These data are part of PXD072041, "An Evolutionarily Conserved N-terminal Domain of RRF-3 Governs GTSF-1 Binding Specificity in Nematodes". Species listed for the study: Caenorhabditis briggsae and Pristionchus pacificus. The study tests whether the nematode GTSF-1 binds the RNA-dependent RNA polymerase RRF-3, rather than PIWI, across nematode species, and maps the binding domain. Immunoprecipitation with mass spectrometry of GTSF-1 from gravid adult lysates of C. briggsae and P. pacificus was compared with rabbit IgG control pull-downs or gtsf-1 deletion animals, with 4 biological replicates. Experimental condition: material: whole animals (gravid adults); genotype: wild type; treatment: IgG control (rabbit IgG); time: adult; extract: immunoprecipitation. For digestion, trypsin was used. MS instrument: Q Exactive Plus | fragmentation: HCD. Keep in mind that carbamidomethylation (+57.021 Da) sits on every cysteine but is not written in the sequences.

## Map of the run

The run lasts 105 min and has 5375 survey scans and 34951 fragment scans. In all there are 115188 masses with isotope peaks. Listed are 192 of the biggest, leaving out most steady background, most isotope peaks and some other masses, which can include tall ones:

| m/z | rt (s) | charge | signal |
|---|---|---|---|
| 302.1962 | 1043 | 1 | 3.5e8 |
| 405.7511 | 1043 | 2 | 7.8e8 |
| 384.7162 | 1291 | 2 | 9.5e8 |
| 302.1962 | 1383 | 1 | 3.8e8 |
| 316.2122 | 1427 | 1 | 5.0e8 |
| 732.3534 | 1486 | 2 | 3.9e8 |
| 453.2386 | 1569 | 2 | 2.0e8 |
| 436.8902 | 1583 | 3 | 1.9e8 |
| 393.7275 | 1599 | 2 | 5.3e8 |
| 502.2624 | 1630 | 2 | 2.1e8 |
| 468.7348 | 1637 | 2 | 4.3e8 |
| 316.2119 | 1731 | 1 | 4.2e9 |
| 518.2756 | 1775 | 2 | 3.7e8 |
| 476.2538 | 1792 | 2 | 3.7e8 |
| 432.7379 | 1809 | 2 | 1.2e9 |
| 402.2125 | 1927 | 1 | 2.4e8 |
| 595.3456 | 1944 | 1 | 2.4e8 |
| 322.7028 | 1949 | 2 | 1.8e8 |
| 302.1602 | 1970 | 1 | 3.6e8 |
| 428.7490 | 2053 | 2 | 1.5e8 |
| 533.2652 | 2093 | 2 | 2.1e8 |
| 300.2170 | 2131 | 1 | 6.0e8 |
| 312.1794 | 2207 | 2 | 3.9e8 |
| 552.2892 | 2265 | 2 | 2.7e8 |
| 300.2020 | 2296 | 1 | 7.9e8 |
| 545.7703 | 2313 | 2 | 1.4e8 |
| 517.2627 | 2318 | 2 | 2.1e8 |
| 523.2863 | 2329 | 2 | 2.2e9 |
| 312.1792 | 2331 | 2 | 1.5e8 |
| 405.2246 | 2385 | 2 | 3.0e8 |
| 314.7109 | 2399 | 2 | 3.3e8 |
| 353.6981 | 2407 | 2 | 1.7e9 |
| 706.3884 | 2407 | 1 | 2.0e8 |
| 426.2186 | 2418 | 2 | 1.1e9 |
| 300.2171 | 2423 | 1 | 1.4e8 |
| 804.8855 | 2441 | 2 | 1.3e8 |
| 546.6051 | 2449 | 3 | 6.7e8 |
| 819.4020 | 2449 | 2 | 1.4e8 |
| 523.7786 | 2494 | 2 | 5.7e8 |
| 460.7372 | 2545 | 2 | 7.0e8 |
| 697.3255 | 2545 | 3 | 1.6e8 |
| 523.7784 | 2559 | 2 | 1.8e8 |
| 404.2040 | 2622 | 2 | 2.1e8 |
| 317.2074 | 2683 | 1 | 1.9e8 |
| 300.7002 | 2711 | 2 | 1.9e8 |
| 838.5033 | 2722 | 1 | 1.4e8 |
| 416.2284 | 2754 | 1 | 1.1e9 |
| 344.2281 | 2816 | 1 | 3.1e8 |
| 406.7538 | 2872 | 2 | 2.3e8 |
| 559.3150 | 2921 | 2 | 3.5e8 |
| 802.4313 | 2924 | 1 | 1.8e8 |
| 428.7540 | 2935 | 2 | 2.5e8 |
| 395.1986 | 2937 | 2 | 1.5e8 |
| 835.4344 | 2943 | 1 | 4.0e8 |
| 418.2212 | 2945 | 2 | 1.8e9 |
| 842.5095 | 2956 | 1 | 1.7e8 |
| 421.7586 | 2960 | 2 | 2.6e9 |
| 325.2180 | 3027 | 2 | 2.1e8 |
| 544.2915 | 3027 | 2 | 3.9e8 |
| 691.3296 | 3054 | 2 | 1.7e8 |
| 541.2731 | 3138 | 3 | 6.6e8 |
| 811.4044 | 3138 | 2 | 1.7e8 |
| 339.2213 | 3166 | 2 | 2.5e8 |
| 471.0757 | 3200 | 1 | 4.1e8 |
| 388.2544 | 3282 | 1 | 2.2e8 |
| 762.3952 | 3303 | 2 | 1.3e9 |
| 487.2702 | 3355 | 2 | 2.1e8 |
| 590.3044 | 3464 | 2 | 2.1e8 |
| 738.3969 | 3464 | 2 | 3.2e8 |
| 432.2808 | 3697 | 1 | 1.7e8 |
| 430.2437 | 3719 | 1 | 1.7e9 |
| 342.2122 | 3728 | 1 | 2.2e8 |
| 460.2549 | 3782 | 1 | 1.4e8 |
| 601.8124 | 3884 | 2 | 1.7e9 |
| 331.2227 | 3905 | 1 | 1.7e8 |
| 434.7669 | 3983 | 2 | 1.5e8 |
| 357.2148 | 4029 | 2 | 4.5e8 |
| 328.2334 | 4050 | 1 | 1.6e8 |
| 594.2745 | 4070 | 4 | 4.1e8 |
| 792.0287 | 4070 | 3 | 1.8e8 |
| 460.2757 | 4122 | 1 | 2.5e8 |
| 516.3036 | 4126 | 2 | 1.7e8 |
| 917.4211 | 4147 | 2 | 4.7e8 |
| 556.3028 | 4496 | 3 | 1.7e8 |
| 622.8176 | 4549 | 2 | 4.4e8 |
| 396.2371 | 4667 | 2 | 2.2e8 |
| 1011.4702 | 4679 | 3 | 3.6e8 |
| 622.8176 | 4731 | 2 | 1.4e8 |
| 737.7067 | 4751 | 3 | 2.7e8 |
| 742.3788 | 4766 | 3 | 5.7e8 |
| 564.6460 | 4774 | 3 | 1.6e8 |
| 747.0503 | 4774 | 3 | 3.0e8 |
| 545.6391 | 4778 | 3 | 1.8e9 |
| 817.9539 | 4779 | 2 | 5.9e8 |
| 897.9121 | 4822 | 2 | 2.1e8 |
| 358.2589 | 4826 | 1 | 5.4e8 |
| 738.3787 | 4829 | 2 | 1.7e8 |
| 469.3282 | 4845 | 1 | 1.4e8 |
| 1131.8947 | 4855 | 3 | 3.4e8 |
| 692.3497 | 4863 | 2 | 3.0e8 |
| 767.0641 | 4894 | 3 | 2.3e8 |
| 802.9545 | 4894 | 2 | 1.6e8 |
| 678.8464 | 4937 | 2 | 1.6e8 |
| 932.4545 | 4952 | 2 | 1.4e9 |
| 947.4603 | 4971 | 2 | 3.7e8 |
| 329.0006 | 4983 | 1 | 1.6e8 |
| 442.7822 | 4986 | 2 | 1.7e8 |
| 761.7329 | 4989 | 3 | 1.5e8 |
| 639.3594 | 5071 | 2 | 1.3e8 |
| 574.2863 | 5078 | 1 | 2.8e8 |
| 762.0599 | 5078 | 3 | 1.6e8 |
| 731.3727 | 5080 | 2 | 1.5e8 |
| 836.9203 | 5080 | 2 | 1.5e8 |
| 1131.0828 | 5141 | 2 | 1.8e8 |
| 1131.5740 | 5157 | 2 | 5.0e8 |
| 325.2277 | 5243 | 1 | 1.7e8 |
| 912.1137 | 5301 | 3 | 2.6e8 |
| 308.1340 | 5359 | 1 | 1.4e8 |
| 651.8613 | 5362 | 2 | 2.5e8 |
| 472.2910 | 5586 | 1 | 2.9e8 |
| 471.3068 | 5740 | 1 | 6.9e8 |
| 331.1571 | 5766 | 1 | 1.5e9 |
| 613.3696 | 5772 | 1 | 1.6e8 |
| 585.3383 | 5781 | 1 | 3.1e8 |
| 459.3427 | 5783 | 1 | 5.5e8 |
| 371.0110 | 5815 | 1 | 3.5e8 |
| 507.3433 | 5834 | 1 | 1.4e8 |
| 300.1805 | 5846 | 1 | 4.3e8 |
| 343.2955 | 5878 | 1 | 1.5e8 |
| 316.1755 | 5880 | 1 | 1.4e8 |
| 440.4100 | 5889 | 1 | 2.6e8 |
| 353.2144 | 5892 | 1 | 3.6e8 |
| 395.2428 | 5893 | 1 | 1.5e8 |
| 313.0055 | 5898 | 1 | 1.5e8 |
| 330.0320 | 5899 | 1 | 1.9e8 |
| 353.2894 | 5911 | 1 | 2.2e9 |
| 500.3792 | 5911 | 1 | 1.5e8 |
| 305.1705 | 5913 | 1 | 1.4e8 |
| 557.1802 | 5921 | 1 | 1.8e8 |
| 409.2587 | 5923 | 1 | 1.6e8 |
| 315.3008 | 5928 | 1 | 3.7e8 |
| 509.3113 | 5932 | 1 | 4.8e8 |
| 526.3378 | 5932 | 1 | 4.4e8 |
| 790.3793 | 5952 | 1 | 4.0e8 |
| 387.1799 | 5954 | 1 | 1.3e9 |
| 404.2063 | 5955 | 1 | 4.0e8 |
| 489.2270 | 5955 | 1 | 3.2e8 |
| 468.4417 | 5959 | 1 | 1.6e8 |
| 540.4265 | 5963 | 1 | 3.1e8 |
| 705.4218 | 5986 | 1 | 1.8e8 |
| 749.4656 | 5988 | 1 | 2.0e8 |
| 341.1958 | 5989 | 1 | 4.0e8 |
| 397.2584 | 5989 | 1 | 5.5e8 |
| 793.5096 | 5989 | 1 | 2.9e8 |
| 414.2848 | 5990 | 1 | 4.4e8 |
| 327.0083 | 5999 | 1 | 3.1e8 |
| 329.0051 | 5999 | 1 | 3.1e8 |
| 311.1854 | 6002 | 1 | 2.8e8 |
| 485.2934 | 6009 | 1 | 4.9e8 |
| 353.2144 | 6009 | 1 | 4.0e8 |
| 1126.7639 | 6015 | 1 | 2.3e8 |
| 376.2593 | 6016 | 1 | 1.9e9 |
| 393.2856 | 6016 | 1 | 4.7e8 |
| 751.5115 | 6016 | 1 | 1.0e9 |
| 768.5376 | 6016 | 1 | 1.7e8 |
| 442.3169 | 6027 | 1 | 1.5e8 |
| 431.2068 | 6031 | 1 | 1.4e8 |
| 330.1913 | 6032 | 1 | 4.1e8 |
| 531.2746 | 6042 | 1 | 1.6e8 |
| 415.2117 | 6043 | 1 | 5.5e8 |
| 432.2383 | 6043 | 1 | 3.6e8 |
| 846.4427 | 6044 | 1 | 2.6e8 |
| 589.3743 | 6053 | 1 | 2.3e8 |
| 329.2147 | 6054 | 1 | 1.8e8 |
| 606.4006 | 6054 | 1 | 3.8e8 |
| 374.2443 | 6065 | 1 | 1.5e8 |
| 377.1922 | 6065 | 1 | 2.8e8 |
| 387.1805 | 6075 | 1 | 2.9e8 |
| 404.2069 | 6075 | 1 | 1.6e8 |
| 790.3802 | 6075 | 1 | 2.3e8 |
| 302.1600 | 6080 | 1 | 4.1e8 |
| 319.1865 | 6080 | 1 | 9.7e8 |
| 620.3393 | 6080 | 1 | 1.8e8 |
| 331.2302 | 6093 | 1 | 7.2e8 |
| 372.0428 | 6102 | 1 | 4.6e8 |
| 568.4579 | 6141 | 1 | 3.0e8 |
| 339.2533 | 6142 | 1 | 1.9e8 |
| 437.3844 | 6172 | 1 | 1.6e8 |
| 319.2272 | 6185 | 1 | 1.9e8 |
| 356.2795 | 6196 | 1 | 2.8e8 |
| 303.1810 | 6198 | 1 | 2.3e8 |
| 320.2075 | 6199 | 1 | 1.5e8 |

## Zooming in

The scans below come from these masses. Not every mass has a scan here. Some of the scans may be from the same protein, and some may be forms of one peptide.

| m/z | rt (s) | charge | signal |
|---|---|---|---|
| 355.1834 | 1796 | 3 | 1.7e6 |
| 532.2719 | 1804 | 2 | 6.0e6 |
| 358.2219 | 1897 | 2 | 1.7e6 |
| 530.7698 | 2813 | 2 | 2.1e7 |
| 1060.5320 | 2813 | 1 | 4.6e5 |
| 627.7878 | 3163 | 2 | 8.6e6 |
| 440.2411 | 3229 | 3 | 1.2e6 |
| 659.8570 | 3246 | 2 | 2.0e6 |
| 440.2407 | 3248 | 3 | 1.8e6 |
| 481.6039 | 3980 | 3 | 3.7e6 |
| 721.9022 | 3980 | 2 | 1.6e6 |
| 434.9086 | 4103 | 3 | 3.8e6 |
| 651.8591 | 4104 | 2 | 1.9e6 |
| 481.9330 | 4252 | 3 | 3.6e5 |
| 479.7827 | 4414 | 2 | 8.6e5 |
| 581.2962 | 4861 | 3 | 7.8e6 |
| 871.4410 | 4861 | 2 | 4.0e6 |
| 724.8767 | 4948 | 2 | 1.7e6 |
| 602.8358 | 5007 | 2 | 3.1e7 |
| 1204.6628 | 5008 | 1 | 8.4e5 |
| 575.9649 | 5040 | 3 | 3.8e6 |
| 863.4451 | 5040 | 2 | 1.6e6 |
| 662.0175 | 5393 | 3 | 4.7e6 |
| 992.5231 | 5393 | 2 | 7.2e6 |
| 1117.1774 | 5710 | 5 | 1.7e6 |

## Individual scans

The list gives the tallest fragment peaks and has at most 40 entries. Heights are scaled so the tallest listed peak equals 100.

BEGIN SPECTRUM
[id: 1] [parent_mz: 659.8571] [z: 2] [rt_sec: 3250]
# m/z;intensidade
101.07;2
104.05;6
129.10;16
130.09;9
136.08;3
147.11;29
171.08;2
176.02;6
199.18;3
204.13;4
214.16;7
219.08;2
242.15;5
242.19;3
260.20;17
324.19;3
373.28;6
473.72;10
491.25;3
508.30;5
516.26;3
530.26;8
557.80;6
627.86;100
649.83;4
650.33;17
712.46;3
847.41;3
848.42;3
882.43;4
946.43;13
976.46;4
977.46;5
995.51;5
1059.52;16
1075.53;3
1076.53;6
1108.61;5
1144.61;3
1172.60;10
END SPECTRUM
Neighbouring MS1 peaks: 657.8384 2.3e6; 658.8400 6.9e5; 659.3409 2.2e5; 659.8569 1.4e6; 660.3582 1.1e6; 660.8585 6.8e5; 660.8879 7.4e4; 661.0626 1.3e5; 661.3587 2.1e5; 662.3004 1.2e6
Potential peptides:
1. SSEM(ox)RPLEILK (confidence 0.99)
Matched peaks: 627.86 is prec-CH4SO++ | 147.11 is y1+ | 260.20 is y2+ | 129.10 is y1-H2O+ | 1059.52 is b9+ | 946.43 is b8+ | 1172.60 is b10+ | 473.72 is b8++ | 130.09 is y1-NH3+ | 530.26 is b9++ | 373.28 is y3+ | 104.05 is imm M | 1108.61 is b10-CH4SO+ | 508.30 is y8++ | 995.51 is b9-CH4SO+ | 882.43 is b8-CH4SO+ | 712.46 is y6+ | 242.19 is y2-H2O+
Apparently also in the isolation window: QLVEDLQASEGK/2 at m/z 658.84, with 204.13 is y2+ | 242.15 is b2+ | 491.25 is y5+ | 847.41 is y8+ | 976.46 is y9+ | 1075.53 is y10+

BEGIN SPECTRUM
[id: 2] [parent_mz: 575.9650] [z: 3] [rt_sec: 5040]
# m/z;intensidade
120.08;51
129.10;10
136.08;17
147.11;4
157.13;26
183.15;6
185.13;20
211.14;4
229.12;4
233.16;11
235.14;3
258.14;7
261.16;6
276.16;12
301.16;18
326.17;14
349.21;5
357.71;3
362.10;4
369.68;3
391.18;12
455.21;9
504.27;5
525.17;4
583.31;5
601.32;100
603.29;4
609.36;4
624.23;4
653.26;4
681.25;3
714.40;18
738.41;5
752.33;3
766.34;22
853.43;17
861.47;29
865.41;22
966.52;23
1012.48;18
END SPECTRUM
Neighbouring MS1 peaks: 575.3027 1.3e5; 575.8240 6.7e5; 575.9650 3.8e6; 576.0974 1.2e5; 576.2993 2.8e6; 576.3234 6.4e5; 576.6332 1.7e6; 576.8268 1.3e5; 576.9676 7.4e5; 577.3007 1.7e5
Potential peptides:
1. IKDMDYVFLPLDEK (confidence 0.99)
Matched peaks: 601.32 is y5+ | 120.08 is imm F | 861.47 is y7+ | 766.34 is b6+ | 865.41 is b7+ | 714.40 is y6+ | 301.16 is y5++ | 1012.48 is b8+ | 136.08 is imm Y | 326.17 is internal PLD | 391.18 is y3+ | 276.16 is y2+ | 233.16 is internal FL-CO | 129.10 is y1-H2O+ | 455.21 is internal PLDE | 258.14 is y2-H2O+ | 183.15 is internal LP-CO | 261.16 is internal FL | 504.27 is y4+ | 583.31 is y5-H2O+ | 525.17 is internal DMDY | 147.11 is y1+ | 362.10 is internal DMD | 211.14 is internal LP | 603.29 is b5+ | 229.12 is internal LD | 357.71 is y6++

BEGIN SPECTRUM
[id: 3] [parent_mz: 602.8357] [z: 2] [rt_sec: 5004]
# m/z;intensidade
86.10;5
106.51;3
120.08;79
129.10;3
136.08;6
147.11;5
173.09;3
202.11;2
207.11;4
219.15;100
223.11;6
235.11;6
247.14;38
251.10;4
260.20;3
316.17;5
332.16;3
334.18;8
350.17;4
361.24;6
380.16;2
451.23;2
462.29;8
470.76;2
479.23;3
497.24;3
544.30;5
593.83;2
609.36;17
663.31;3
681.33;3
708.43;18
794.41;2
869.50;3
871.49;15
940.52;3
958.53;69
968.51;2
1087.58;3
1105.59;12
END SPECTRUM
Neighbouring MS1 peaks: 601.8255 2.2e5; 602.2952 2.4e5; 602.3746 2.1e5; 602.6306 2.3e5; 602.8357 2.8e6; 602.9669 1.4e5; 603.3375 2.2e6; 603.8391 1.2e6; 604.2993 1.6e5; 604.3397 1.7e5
Potential peptides:
1. VFSYVFTTLK (confidence 0.99)
Matched peaks: 219.15 is a2+ | 120.08 is imm F | 958.53 is y8+ | 247.14 is b2+ | 708.43 is y6+ | 609.36 is y5+ | 871.49 is y7+ | 1105.59 is y9+ | 334.18 is b3+ | 462.29 is y4+ | 361.24 is y3+ | 223.11 is internal SY-CO | 235.11 is internal FS | 136.08 is imm Y | 147.11 is y1+ | 316.17 is b3-H2O+ | 544.30 is y9-H2O++ | 86.10 is imm L/I | 350.17 is internal SYV | 251.10 is internal SY | 207.11 is internal FS-CO | 940.52 is y8-H2O+ | 260.20 is y2+ | 129.10 is y1-H2O+ | 1087.58 is y9-H2O+ | 479.23 is b4-H2O+ | 497.24 is b4+ | 332.16 is internal SYV-H2O | 593.83 is prec-H2O++ | 470.76 is y8-H2O++

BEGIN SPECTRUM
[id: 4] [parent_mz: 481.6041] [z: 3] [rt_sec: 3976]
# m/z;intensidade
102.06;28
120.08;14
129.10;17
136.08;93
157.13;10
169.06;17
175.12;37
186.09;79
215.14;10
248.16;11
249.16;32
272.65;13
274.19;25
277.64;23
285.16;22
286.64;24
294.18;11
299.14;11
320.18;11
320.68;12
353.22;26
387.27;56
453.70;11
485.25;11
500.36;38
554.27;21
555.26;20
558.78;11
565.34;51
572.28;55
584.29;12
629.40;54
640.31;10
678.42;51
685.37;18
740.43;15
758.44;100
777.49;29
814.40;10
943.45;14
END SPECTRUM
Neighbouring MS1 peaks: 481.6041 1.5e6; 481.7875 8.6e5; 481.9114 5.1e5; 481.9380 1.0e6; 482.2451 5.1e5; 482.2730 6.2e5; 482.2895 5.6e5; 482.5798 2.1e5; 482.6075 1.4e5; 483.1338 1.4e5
Potential peptides:
1. KNQNSIEEILVR (confidence 0.99)
Matched peaks: 758.44 is y6+ | 387.27 is y3+ | 572.28 is b5+ | 629.40 is y5+ | 500.36 is y4+ | 175.12 is y1+ | 102.06 is imm E | 274.19 is y2+ | 286.64 is b5++ | 277.64 is b5-H2O++ | 554.27 is b5-H2O+ | 555.26 is b5-NH3+ | 685.37 is b6+ | 740.43 is y6-H2O+ | 943.45 is b8+ | 485.25 is b4+ | 814.40 is b7+

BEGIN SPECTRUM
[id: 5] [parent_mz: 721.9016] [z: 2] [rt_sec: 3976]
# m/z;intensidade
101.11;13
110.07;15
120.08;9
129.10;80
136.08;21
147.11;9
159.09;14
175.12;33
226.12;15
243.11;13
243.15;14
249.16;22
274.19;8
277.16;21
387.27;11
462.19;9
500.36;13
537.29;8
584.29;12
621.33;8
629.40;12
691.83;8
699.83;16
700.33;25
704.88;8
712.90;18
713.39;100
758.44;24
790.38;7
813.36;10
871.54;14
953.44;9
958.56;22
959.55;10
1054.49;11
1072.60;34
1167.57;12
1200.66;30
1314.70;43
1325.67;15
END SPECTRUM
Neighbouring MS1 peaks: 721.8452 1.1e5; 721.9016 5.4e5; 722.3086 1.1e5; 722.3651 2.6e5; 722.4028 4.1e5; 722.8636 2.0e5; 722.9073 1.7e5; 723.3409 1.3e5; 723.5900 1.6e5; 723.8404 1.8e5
The same neutral mass as scan 4, in a different charge state and at about the same time. The peaks in common include scan 4's y1+, y2+, y3+, y4+, y5+ and y6+.
Potential peptides:
1. KNQNSIEEILVR (confidence 0.99)
Matched peaks: 713.39 is prec-NH3++ | 1314.70 is y11+ | 1072.60 is y9+ | 175.12 is y1+ | 1200.66 is y10+ | 758.44 is y6+ | 958.56 is y8+ | 712.90 is prec-H2O++ | 226.12 is b2-NH3+ | 243.15 is b2+ | 871.54 is y7+ | 243.11 is internal NQ | 101.11 is a1+ | 500.36 is y4+ | 629.40 is y5+ | 387.27 is y3+ | 274.19 is y2+

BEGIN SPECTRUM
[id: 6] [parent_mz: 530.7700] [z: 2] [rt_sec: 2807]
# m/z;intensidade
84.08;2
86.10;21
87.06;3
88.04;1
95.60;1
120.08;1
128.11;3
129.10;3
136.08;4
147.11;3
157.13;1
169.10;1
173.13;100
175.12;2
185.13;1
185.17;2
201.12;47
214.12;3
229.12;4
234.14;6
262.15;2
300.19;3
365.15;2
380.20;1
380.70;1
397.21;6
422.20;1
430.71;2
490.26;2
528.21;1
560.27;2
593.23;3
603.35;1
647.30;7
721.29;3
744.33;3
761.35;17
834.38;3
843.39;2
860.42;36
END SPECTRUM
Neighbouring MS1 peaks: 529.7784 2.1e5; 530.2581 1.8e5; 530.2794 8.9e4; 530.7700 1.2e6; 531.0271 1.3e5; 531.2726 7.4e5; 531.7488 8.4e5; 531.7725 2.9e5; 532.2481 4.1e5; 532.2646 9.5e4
Potential peptides:
1. SIVNSYYSK (confidence 0.99)
Matched peaks: 173.13 is a2+ | 201.12 is b2+ | 860.42 is y7+ | 86.10 is imm L/I | 761.35 is y6+ | 647.30 is y5+ | 234.14 is y2+ | 397.21 is y3+ | 136.08 is imm Y | 129.10 is y1-H2O+ | 147.11 is y1+ | 214.12 is internal VN | 87.06 is imm N | 744.33 is y6-NH3+ | 300.19 is b3+ | 843.39 is y7-NH3+ | 560.27 is y4+ | 84.08 is imm K-NH3 | 430.71 is y7++ | 365.15 is internal NSY | 528.21 is internal NSYY | 422.20 is y7-NH3++

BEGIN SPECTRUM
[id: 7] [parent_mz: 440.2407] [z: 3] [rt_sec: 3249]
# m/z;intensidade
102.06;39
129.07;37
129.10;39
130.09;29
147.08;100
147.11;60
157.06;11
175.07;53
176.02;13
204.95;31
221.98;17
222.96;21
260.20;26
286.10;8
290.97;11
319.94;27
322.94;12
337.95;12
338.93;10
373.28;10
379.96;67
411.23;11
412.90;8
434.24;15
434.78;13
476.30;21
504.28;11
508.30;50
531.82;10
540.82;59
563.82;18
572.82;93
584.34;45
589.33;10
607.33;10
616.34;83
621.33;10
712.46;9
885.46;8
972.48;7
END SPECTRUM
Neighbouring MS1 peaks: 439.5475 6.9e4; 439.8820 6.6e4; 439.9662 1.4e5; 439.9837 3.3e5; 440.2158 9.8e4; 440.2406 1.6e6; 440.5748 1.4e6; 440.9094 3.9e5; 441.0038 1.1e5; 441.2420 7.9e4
The same neutral mass as scan 1, in a different charge state and at about the same time. Recurring here: that scan's y1+, y2+, y3+, y6+ and y8++.
Potential peptides:
1. SSEM(ox)RPLEILK (confidence 0.99)
Matched peaks: 147.08 is a2+ | 572.82 is y9++ | 616.34 is y10++ | 147.11 is y1+ | 540.82 is y9-CH4SO++ | 175.07 is b2+ | 508.30 is y8++ | 584.34 is y10-CH4SO++ | 102.06 is imm E | 129.10 is y1-H2O+ | 130.09 is y1-NH3+ | 260.20 is y2+ | 476.30 is y8-CH4SO++ | 563.82 is y9-H2O++ | 434.24 is prec-H2O+++ | 434.78 is y7++ | 411.23 is y10+++ | 157.06 is b2-H2O+ | 607.33 is y10-H2O++ | 373.28 is y3+ | 712.46 is y6+ | 286.10 is b3-H2O+

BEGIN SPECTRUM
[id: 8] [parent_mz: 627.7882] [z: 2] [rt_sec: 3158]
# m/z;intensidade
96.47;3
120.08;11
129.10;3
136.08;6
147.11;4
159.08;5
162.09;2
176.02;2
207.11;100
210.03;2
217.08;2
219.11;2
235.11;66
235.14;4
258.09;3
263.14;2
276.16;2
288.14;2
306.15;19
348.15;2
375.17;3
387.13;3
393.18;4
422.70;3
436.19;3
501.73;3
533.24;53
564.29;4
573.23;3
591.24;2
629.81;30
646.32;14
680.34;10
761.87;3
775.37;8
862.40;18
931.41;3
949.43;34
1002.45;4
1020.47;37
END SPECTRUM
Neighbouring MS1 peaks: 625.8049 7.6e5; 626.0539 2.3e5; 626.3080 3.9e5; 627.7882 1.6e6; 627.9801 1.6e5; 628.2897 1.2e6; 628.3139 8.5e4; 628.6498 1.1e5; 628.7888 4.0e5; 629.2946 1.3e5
Potential peptides:
1. SFASSELPCEK (confidence 0.99)
Matched peaks: 207.11 is a2+ | 235.11 is b2+ | 533.24 is y4+ | 1020.47 is y9+ | 949.43 is y8+ | 306.15 is b3+ | 862.40 is y7+ | 646.32 is y5+ | 120.08 is imm F | 775.37 is y6+ | 159.08 is internal AS | 147.11 is y1+ | 393.18 is b4+ | 387.13 is internal PCE | 501.73 is y9-H2O++ | 375.17 is b4-H2O+ | 129.10 is y1-H2O+ | 436.19 is y3+ | 422.70 is y7-H2O++ | 258.09 is internal PC | 931.41 is y8-H2O+ | 217.08 is internal SE | 591.24 is b6-H2O+ | 276.16 is y2+ | 219.11 is internal FA | 288.14 is b3-H2O+

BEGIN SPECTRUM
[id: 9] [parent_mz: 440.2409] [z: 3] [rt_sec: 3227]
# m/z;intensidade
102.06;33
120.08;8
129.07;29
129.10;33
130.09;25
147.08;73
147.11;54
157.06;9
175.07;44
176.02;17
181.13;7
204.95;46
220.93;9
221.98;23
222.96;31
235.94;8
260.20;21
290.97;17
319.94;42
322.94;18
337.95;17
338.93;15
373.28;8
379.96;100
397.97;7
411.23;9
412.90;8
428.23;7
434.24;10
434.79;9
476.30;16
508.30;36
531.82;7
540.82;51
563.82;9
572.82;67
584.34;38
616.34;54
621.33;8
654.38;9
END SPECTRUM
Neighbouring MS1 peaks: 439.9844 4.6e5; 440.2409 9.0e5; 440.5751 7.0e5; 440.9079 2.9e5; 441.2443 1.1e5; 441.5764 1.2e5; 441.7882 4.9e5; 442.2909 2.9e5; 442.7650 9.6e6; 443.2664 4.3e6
Same precursor as scan 7 and at about the same time. The peaks in common include scan 7's y1+, y2+, y3+, y7++, y8++, y9++, y10++ and y10+++.
Potential peptides:
1. SSEM(ox)RPLEILK (confidence 0.99)
Matched peaks: 147.08 is a2+ | 572.82 is y9++ | 616.34 is y10++ | 147.11 is y1+ | 540.82 is y9-CH4SO++ | 175.07 is b2+ | 584.34 is y10-CH4SO++ | 508.30 is y8++ | 102.06 is imm E | 129.10 is y1-H2O+ | 130.09 is y1-NH3+ | 260.20 is y2+ | 476.30 is y8-CH4SO++ | 434.24 is prec-H2O+++ | 411.23 is y10+++ | 563.82 is y9-H2O++ | 434.79 is y7++ | 157.06 is b2-H2O+ | 373.28 is y3+

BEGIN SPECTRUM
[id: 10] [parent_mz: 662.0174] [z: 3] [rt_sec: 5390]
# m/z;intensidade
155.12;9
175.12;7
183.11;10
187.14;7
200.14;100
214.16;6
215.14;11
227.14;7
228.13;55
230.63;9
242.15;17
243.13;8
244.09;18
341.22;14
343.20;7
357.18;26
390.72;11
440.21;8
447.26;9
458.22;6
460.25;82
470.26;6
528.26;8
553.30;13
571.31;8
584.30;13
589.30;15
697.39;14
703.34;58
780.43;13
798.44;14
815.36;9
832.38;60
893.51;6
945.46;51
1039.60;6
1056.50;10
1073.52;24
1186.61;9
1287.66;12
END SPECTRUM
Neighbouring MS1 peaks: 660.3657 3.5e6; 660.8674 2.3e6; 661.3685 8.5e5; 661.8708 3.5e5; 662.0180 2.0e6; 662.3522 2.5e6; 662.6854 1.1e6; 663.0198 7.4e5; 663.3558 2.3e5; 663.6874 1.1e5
Potential peptides:
1. NIIDQITLQLENEPSTR (confidence 0.99)
Matched peaks: 200.14 is a2+ | 460.25 is y4+ | 832.38 is y7+ | 703.34 is y6+ | 228.13 is b2+ | 945.46 is y8+ | 357.18 is internal IDQ | 1073.52 is y9+ | 244.09 is internal DQ | 242.15 is internal QI | 589.30 is y5+ | 697.39 is b6+ | 341.22 is b3+ | 798.44 is b7+ | 780.43 is b7-H2O+ | 584.30 is b5+ | 1287.66 is y11+ | 215.14 is internal IT | 1056.50 is y9-NH3+ | 815.36 is y7-NH3+ | 230.63 is y4++ | 1186.61 is y10+ | 528.26 is y9-H2O++ | 243.13 is internal LE | 187.14 is internal IT-CO | 175.12 is y1+ | 343.20 is internal QIT | 458.22 is internal DQIT | 214.16 is internal QI-CO | 893.51 is b8-H2O+ | 470.26 is internal IIDQ

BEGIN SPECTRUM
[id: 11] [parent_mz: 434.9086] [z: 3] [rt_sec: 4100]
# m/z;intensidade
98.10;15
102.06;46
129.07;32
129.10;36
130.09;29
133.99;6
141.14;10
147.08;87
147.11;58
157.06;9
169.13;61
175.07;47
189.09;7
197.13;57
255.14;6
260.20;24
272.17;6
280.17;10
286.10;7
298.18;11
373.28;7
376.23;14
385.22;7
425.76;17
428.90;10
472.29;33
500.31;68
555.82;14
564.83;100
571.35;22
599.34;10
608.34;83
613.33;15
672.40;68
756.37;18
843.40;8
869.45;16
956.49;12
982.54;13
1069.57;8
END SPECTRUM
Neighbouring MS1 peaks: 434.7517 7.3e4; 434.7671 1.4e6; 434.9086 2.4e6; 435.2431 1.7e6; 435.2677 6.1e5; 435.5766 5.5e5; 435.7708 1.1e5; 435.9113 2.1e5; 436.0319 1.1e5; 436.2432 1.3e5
Relative to scan 1, the neutral mass is about 16.00 Da lighter. Shared peaks include scan 1's y1+, y2+ and y3+. Shifted by that mass, divided by the ion's charge: that scan's y8++ to 500.31.
Potential peptides:
1. SSEMRPLEILK (confidence 0.99)
Matched peaks: 564.83 is y9++ | 147.08 is a2+ | 608.34 is y10++ | 500.31 is y8++ | 147.11 is y1+ | 175.07 is b2+ | 102.06 is imm E | 129.10 is y1-H2O+ | 130.09 is y1-NH3+ | 260.20 is y2+ | 555.82 is y9-H2O++ | 599.34 is y10-H2O++ | 428.90 is prec-H2O+++ | 157.06 is b2-H2O+ | 286.10 is b3-H2O+ | 373.28 is y3+

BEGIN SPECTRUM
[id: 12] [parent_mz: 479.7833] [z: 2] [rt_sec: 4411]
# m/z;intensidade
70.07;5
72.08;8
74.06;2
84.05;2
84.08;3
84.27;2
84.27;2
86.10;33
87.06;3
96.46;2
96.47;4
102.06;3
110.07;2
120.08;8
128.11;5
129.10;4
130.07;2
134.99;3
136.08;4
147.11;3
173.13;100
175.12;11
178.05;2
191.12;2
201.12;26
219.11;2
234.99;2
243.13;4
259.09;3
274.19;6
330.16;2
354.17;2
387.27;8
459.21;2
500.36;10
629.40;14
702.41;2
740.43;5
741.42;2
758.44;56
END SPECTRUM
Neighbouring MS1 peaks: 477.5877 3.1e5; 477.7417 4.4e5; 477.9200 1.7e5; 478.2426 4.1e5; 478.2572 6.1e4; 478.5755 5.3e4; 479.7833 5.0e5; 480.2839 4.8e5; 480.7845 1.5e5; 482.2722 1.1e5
Relative to scan 5, this peptide measures about 484.24 Da lighter. Shared peaks include scan 5's y1+, y2+, y3+, y4+, y5+ and y6+.
Potential peptides:
1. SIEEILVR (confidence 0.99)
Matched peaks: 173.13 is a2+ | 758.44 is y6+ | 86.10 is imm L/I | 201.12 is b2+ | 629.40 is y5+ | 175.12 is y1+ | 500.36 is y4+ | 387.27 is y3+ | 72.08 is imm V | 274.19 is y2+ | 740.43 is y6-H2O+ | 243.13 is internal IE | 259.09 is internal EE | 102.06 is imm E | 459.21 is b4+ | 84.05 is imm E-H2O | 330.16 is b3+ | 741.42 is y6-NH3+

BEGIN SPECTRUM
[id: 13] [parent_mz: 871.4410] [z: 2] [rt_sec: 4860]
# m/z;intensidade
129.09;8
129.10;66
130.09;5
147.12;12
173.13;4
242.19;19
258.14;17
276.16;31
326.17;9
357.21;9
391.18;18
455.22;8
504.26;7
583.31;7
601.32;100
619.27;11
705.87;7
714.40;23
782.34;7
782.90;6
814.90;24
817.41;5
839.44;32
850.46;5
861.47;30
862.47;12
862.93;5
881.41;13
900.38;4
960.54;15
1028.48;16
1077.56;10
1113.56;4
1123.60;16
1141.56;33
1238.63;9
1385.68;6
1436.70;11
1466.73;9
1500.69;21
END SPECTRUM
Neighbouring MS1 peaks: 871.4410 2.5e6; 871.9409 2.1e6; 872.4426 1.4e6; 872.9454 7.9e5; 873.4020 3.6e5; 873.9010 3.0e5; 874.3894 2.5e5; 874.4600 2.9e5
Relative to scan 2, the neutral mass is about 15.99 Da heavier. Shared peaks include scan 2's y1+, y2+, y3+, y4+, y5+, y6+ and y7+. Moved by the same mass: that scan's b5+ to 619.27, b6+ to 782.34, b7+ to 881.41, b8+ to 1028.48.
Potential peptides:
1. IKDM(ox)DYVFLPLDEK (confidence 0.99)
Matched peaks: 601.32 is y5+ | 1141.56 is b9+ | 839.44 is prec-CH4SO++ | 276.16 is y2+ | 861.47 is y7+ | 814.90 is y13++ | 714.40 is y6+ | 1500.69 is y12+ | 242.19 is b2+ | 391.18 is y3+ | 258.14 is y2-H2O+ | 1123.60 is y9+ | 1028.48 is b8+ | 960.54 is y8+ | 881.41 is b7+ | 147.12 is y1+ | 1436.70 is y12-CH4SO+ | 619.27 is b5+ | 1077.56 is b9-CH4SO+ | 357.21 is b3+ | 326.17 is internal PLD | 1466.73 is b12+ | 455.22 is internal PLDE | 583.31 is y5-H2O+ | 782.34 is b6+ | 504.26 is y4+ | 1385.68 is y11+ | 782.90 is y13-CH4SO++ | 862.93 is prec-NH3++ | 817.41 is b7-CH4SO+ | 1113.56 is a9+

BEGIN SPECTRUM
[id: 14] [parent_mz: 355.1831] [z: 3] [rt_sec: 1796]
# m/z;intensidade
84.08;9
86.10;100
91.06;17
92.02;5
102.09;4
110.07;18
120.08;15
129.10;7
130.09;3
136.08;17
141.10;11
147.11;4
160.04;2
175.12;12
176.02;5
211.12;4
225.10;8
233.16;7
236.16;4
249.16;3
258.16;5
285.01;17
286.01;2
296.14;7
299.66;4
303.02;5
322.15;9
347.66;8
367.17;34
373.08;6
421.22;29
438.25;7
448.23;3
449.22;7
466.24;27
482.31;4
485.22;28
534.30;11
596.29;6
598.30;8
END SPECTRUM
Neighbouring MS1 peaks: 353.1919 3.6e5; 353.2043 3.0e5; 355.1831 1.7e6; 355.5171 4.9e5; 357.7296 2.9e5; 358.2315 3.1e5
Potential peptides:
1. HSAAVLYM(ox)R (confidence 0.99)
Matched peaks: 86.10 is imm L/I | 367.17 is b4+ | 421.22 is y3-CH4SO+ | 485.22 is y3+ | 466.24 is b5+ | 110.07 is imm H | 136.08 is imm Y | 175.12 is y1+ | 534.30 is y4-CH4SO+ | 322.15 is y2+ | 225.10 is b2+ | 598.30 is y4+ | 438.25 is a5+ | 296.14 is b3+ | 258.16 is y2-CH4SO+ | 299.66 is y4++ | 448.23 is b5-H2O+

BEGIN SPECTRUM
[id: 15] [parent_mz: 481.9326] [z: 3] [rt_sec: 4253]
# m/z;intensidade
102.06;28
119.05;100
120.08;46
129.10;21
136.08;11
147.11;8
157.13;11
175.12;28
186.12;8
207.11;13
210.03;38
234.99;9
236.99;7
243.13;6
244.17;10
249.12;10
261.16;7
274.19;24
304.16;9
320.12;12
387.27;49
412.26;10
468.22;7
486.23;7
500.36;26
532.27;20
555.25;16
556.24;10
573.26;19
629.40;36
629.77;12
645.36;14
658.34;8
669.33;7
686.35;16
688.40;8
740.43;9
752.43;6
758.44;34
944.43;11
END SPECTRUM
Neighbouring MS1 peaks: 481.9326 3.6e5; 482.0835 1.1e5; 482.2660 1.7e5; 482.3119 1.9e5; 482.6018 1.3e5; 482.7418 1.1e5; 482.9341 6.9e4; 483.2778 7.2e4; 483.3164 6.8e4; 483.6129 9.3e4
Compared with scan 4, the neutral mass is about 0.99 Da heavier. Shared peaks include scan 4's y1+, y2+, y3+, y4+, y5+ and y6+. Moved by the same mass: scan 4's b4+ to 486.23, b5+ to 573.26, b6+ to 686.35, b8+ to 944.43.
Potential peptides:
1. KN(deam)QNSIEEILVR (confidence 0.50)
2. KNQN(deam)SIEEILVR (confidence 0.40)
3. KNQ(deam)NSIEEILVR (confidence 0.05)
The fragments leave the site open.
Matched peaks (first sequence): 387.27 is y3+ | 629.40 is y5+ | 758.44 is y6+ | 102.06 is imm E | 175.12 is y1+ | 500.36 is y4+ | 274.19 is y2+ | 573.26 is b5+ | 555.25 is b5-H2O+ | 686.35 is b6+ | 944.43 is b8+ | 556.24 is b5-NH3+ | 740.43 is y6-H2O+ | 658.34 is y11++ | 669.33 is b6-NH3+ | 468.22 is b4-H2O+ | 486.23 is b4+ | 243.13 is internal IE

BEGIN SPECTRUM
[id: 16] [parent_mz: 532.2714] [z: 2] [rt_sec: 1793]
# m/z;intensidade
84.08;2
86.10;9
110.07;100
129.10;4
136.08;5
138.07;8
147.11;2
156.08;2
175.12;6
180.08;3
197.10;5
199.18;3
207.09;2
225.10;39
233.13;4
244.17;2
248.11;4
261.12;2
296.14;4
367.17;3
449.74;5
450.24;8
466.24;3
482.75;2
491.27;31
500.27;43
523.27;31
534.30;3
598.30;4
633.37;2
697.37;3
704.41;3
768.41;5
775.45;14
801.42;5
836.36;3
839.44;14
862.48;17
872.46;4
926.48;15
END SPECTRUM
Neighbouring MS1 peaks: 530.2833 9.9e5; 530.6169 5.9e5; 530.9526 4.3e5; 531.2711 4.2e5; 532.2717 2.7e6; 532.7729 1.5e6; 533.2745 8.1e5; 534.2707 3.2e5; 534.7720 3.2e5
Same neutral mass as scan 14, in a different charge state and at about the same time. The peaks in common include scan 14's b2+, b3+, b4+, b5+, y1+ and y4+.
Potential peptides:
1. HSAAVLYM(ox)R (confidence 0.99)
Matched peaks: 110.07 is imm H | 500.27 is prec-CH4SO++ | 225.10 is b2+ | 523.27 is prec-H2O++ | 862.48 is y8-CH4SO+ | 926.48 is y8+ | 775.45 is y7-CH4SO+ | 839.44 is y7+ | 86.10 is imm L/I | 175.12 is y1+ | 768.41 is y6+ | 136.08 is imm Y | 197.10 is a2+ | 296.14 is b3+ | 598.30 is y4+ | 704.41 is y6-CH4SO+ | 367.17 is b4+ | 697.37 is y5+ | 466.24 is b5+ | 633.37 is y5-CH4SO+ | 207.09 is b2-H2O+

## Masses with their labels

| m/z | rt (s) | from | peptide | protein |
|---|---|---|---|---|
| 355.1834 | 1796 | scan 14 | HSAAVLYM(ox)R | Uncharacterized protein (A0A2A6BJQ7) |
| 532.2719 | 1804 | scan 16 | HSAAVLYM(ox)R | Uncharacterized protein (A0A2A6BJQ7) |
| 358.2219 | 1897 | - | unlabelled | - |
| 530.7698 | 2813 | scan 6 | SIVNSYYSK | Uncharacterized protein (A0A2A6BJQ7) |
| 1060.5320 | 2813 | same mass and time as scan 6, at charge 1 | SIVNSYYSK | Uncharacterized protein (A0A2A6BJQ7) |
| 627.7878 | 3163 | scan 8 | SFASSELPCEK | Uncharacterized protein (A0A2A6BJQ7) |
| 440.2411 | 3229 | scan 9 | SSEM(ox)RPLEILK | Uncharacterized protein (A0A2A6BJQ7) |
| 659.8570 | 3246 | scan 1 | SSEM(ox)RPLEILK | Uncharacterized protein (A0A2A6BJQ7) |
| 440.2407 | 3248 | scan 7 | SSEM(ox)RPLEILK | Uncharacterized protein (A0A2A6BJQ7) |
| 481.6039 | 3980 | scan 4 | KNQNSIEEILVR | Uncharacterized protein (A0A2A6BJQ7) |
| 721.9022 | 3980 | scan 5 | KNQNSIEEILVR | Uncharacterized protein (A0A2A6BJQ7) |
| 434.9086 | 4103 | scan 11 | SSEMRPLEILK | Uncharacterized protein (A0A2A6BJQ7) |
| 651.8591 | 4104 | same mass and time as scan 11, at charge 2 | SSEMRPLEILK | Uncharacterized protein (A0A2A6BJQ7) |
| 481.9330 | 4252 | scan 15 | KN(deam)QNSIEEILVR (site uncertain) | Uncharacterized protein (A0A2A6BJQ7) |
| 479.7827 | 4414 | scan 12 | SIEEILVR | Uncharacterized protein (A0A2A6BJQ7) |
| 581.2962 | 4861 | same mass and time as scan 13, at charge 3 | IKDM(ox)DYVFLPLDEK | Uncharacterized protein (A0A2A6BJQ7) |
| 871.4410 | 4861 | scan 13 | IKDM(ox)DYVFLPLDEK | Uncharacterized protein (A0A2A6BJQ7) |
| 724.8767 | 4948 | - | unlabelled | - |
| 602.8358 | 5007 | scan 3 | VFSYVFTTLK | Uncharacterized protein (A0A2A6BJQ7) |
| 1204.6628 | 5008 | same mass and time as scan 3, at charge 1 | VFSYVFTTLK | Uncharacterized protein (A0A2A6BJQ7) |
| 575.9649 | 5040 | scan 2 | IKDMDYVFLPLDEK | Uncharacterized protein (A0A2A6BJQ7) |
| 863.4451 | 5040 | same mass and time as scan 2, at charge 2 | IKDMDYVFLPLDEK | Uncharacterized protein (A0A2A6BJQ7) |
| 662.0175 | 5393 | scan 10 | NIIDQITLQLENEPSTR | Uncharacterized protein (A0A2A6BJQ7) |
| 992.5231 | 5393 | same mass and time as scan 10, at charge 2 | NIIDQITLQLENEPSTR | Uncharacterized protein (A0A2A6BJQ7) |
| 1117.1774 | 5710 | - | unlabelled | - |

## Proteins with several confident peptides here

- Scans 1, 2, 3, 4, 5, 6, 7, 8, 9, 10, 11, 12, 13, 14, 15 and 16: 9 peptides of Uncharacterized protein (WBGene00277695, A0A2A6BJQ7, Pristionchus pacificus). These scans cover residues 624-661, 686-694, 757-768, 772-782 and 799-821 of its 1660 residues.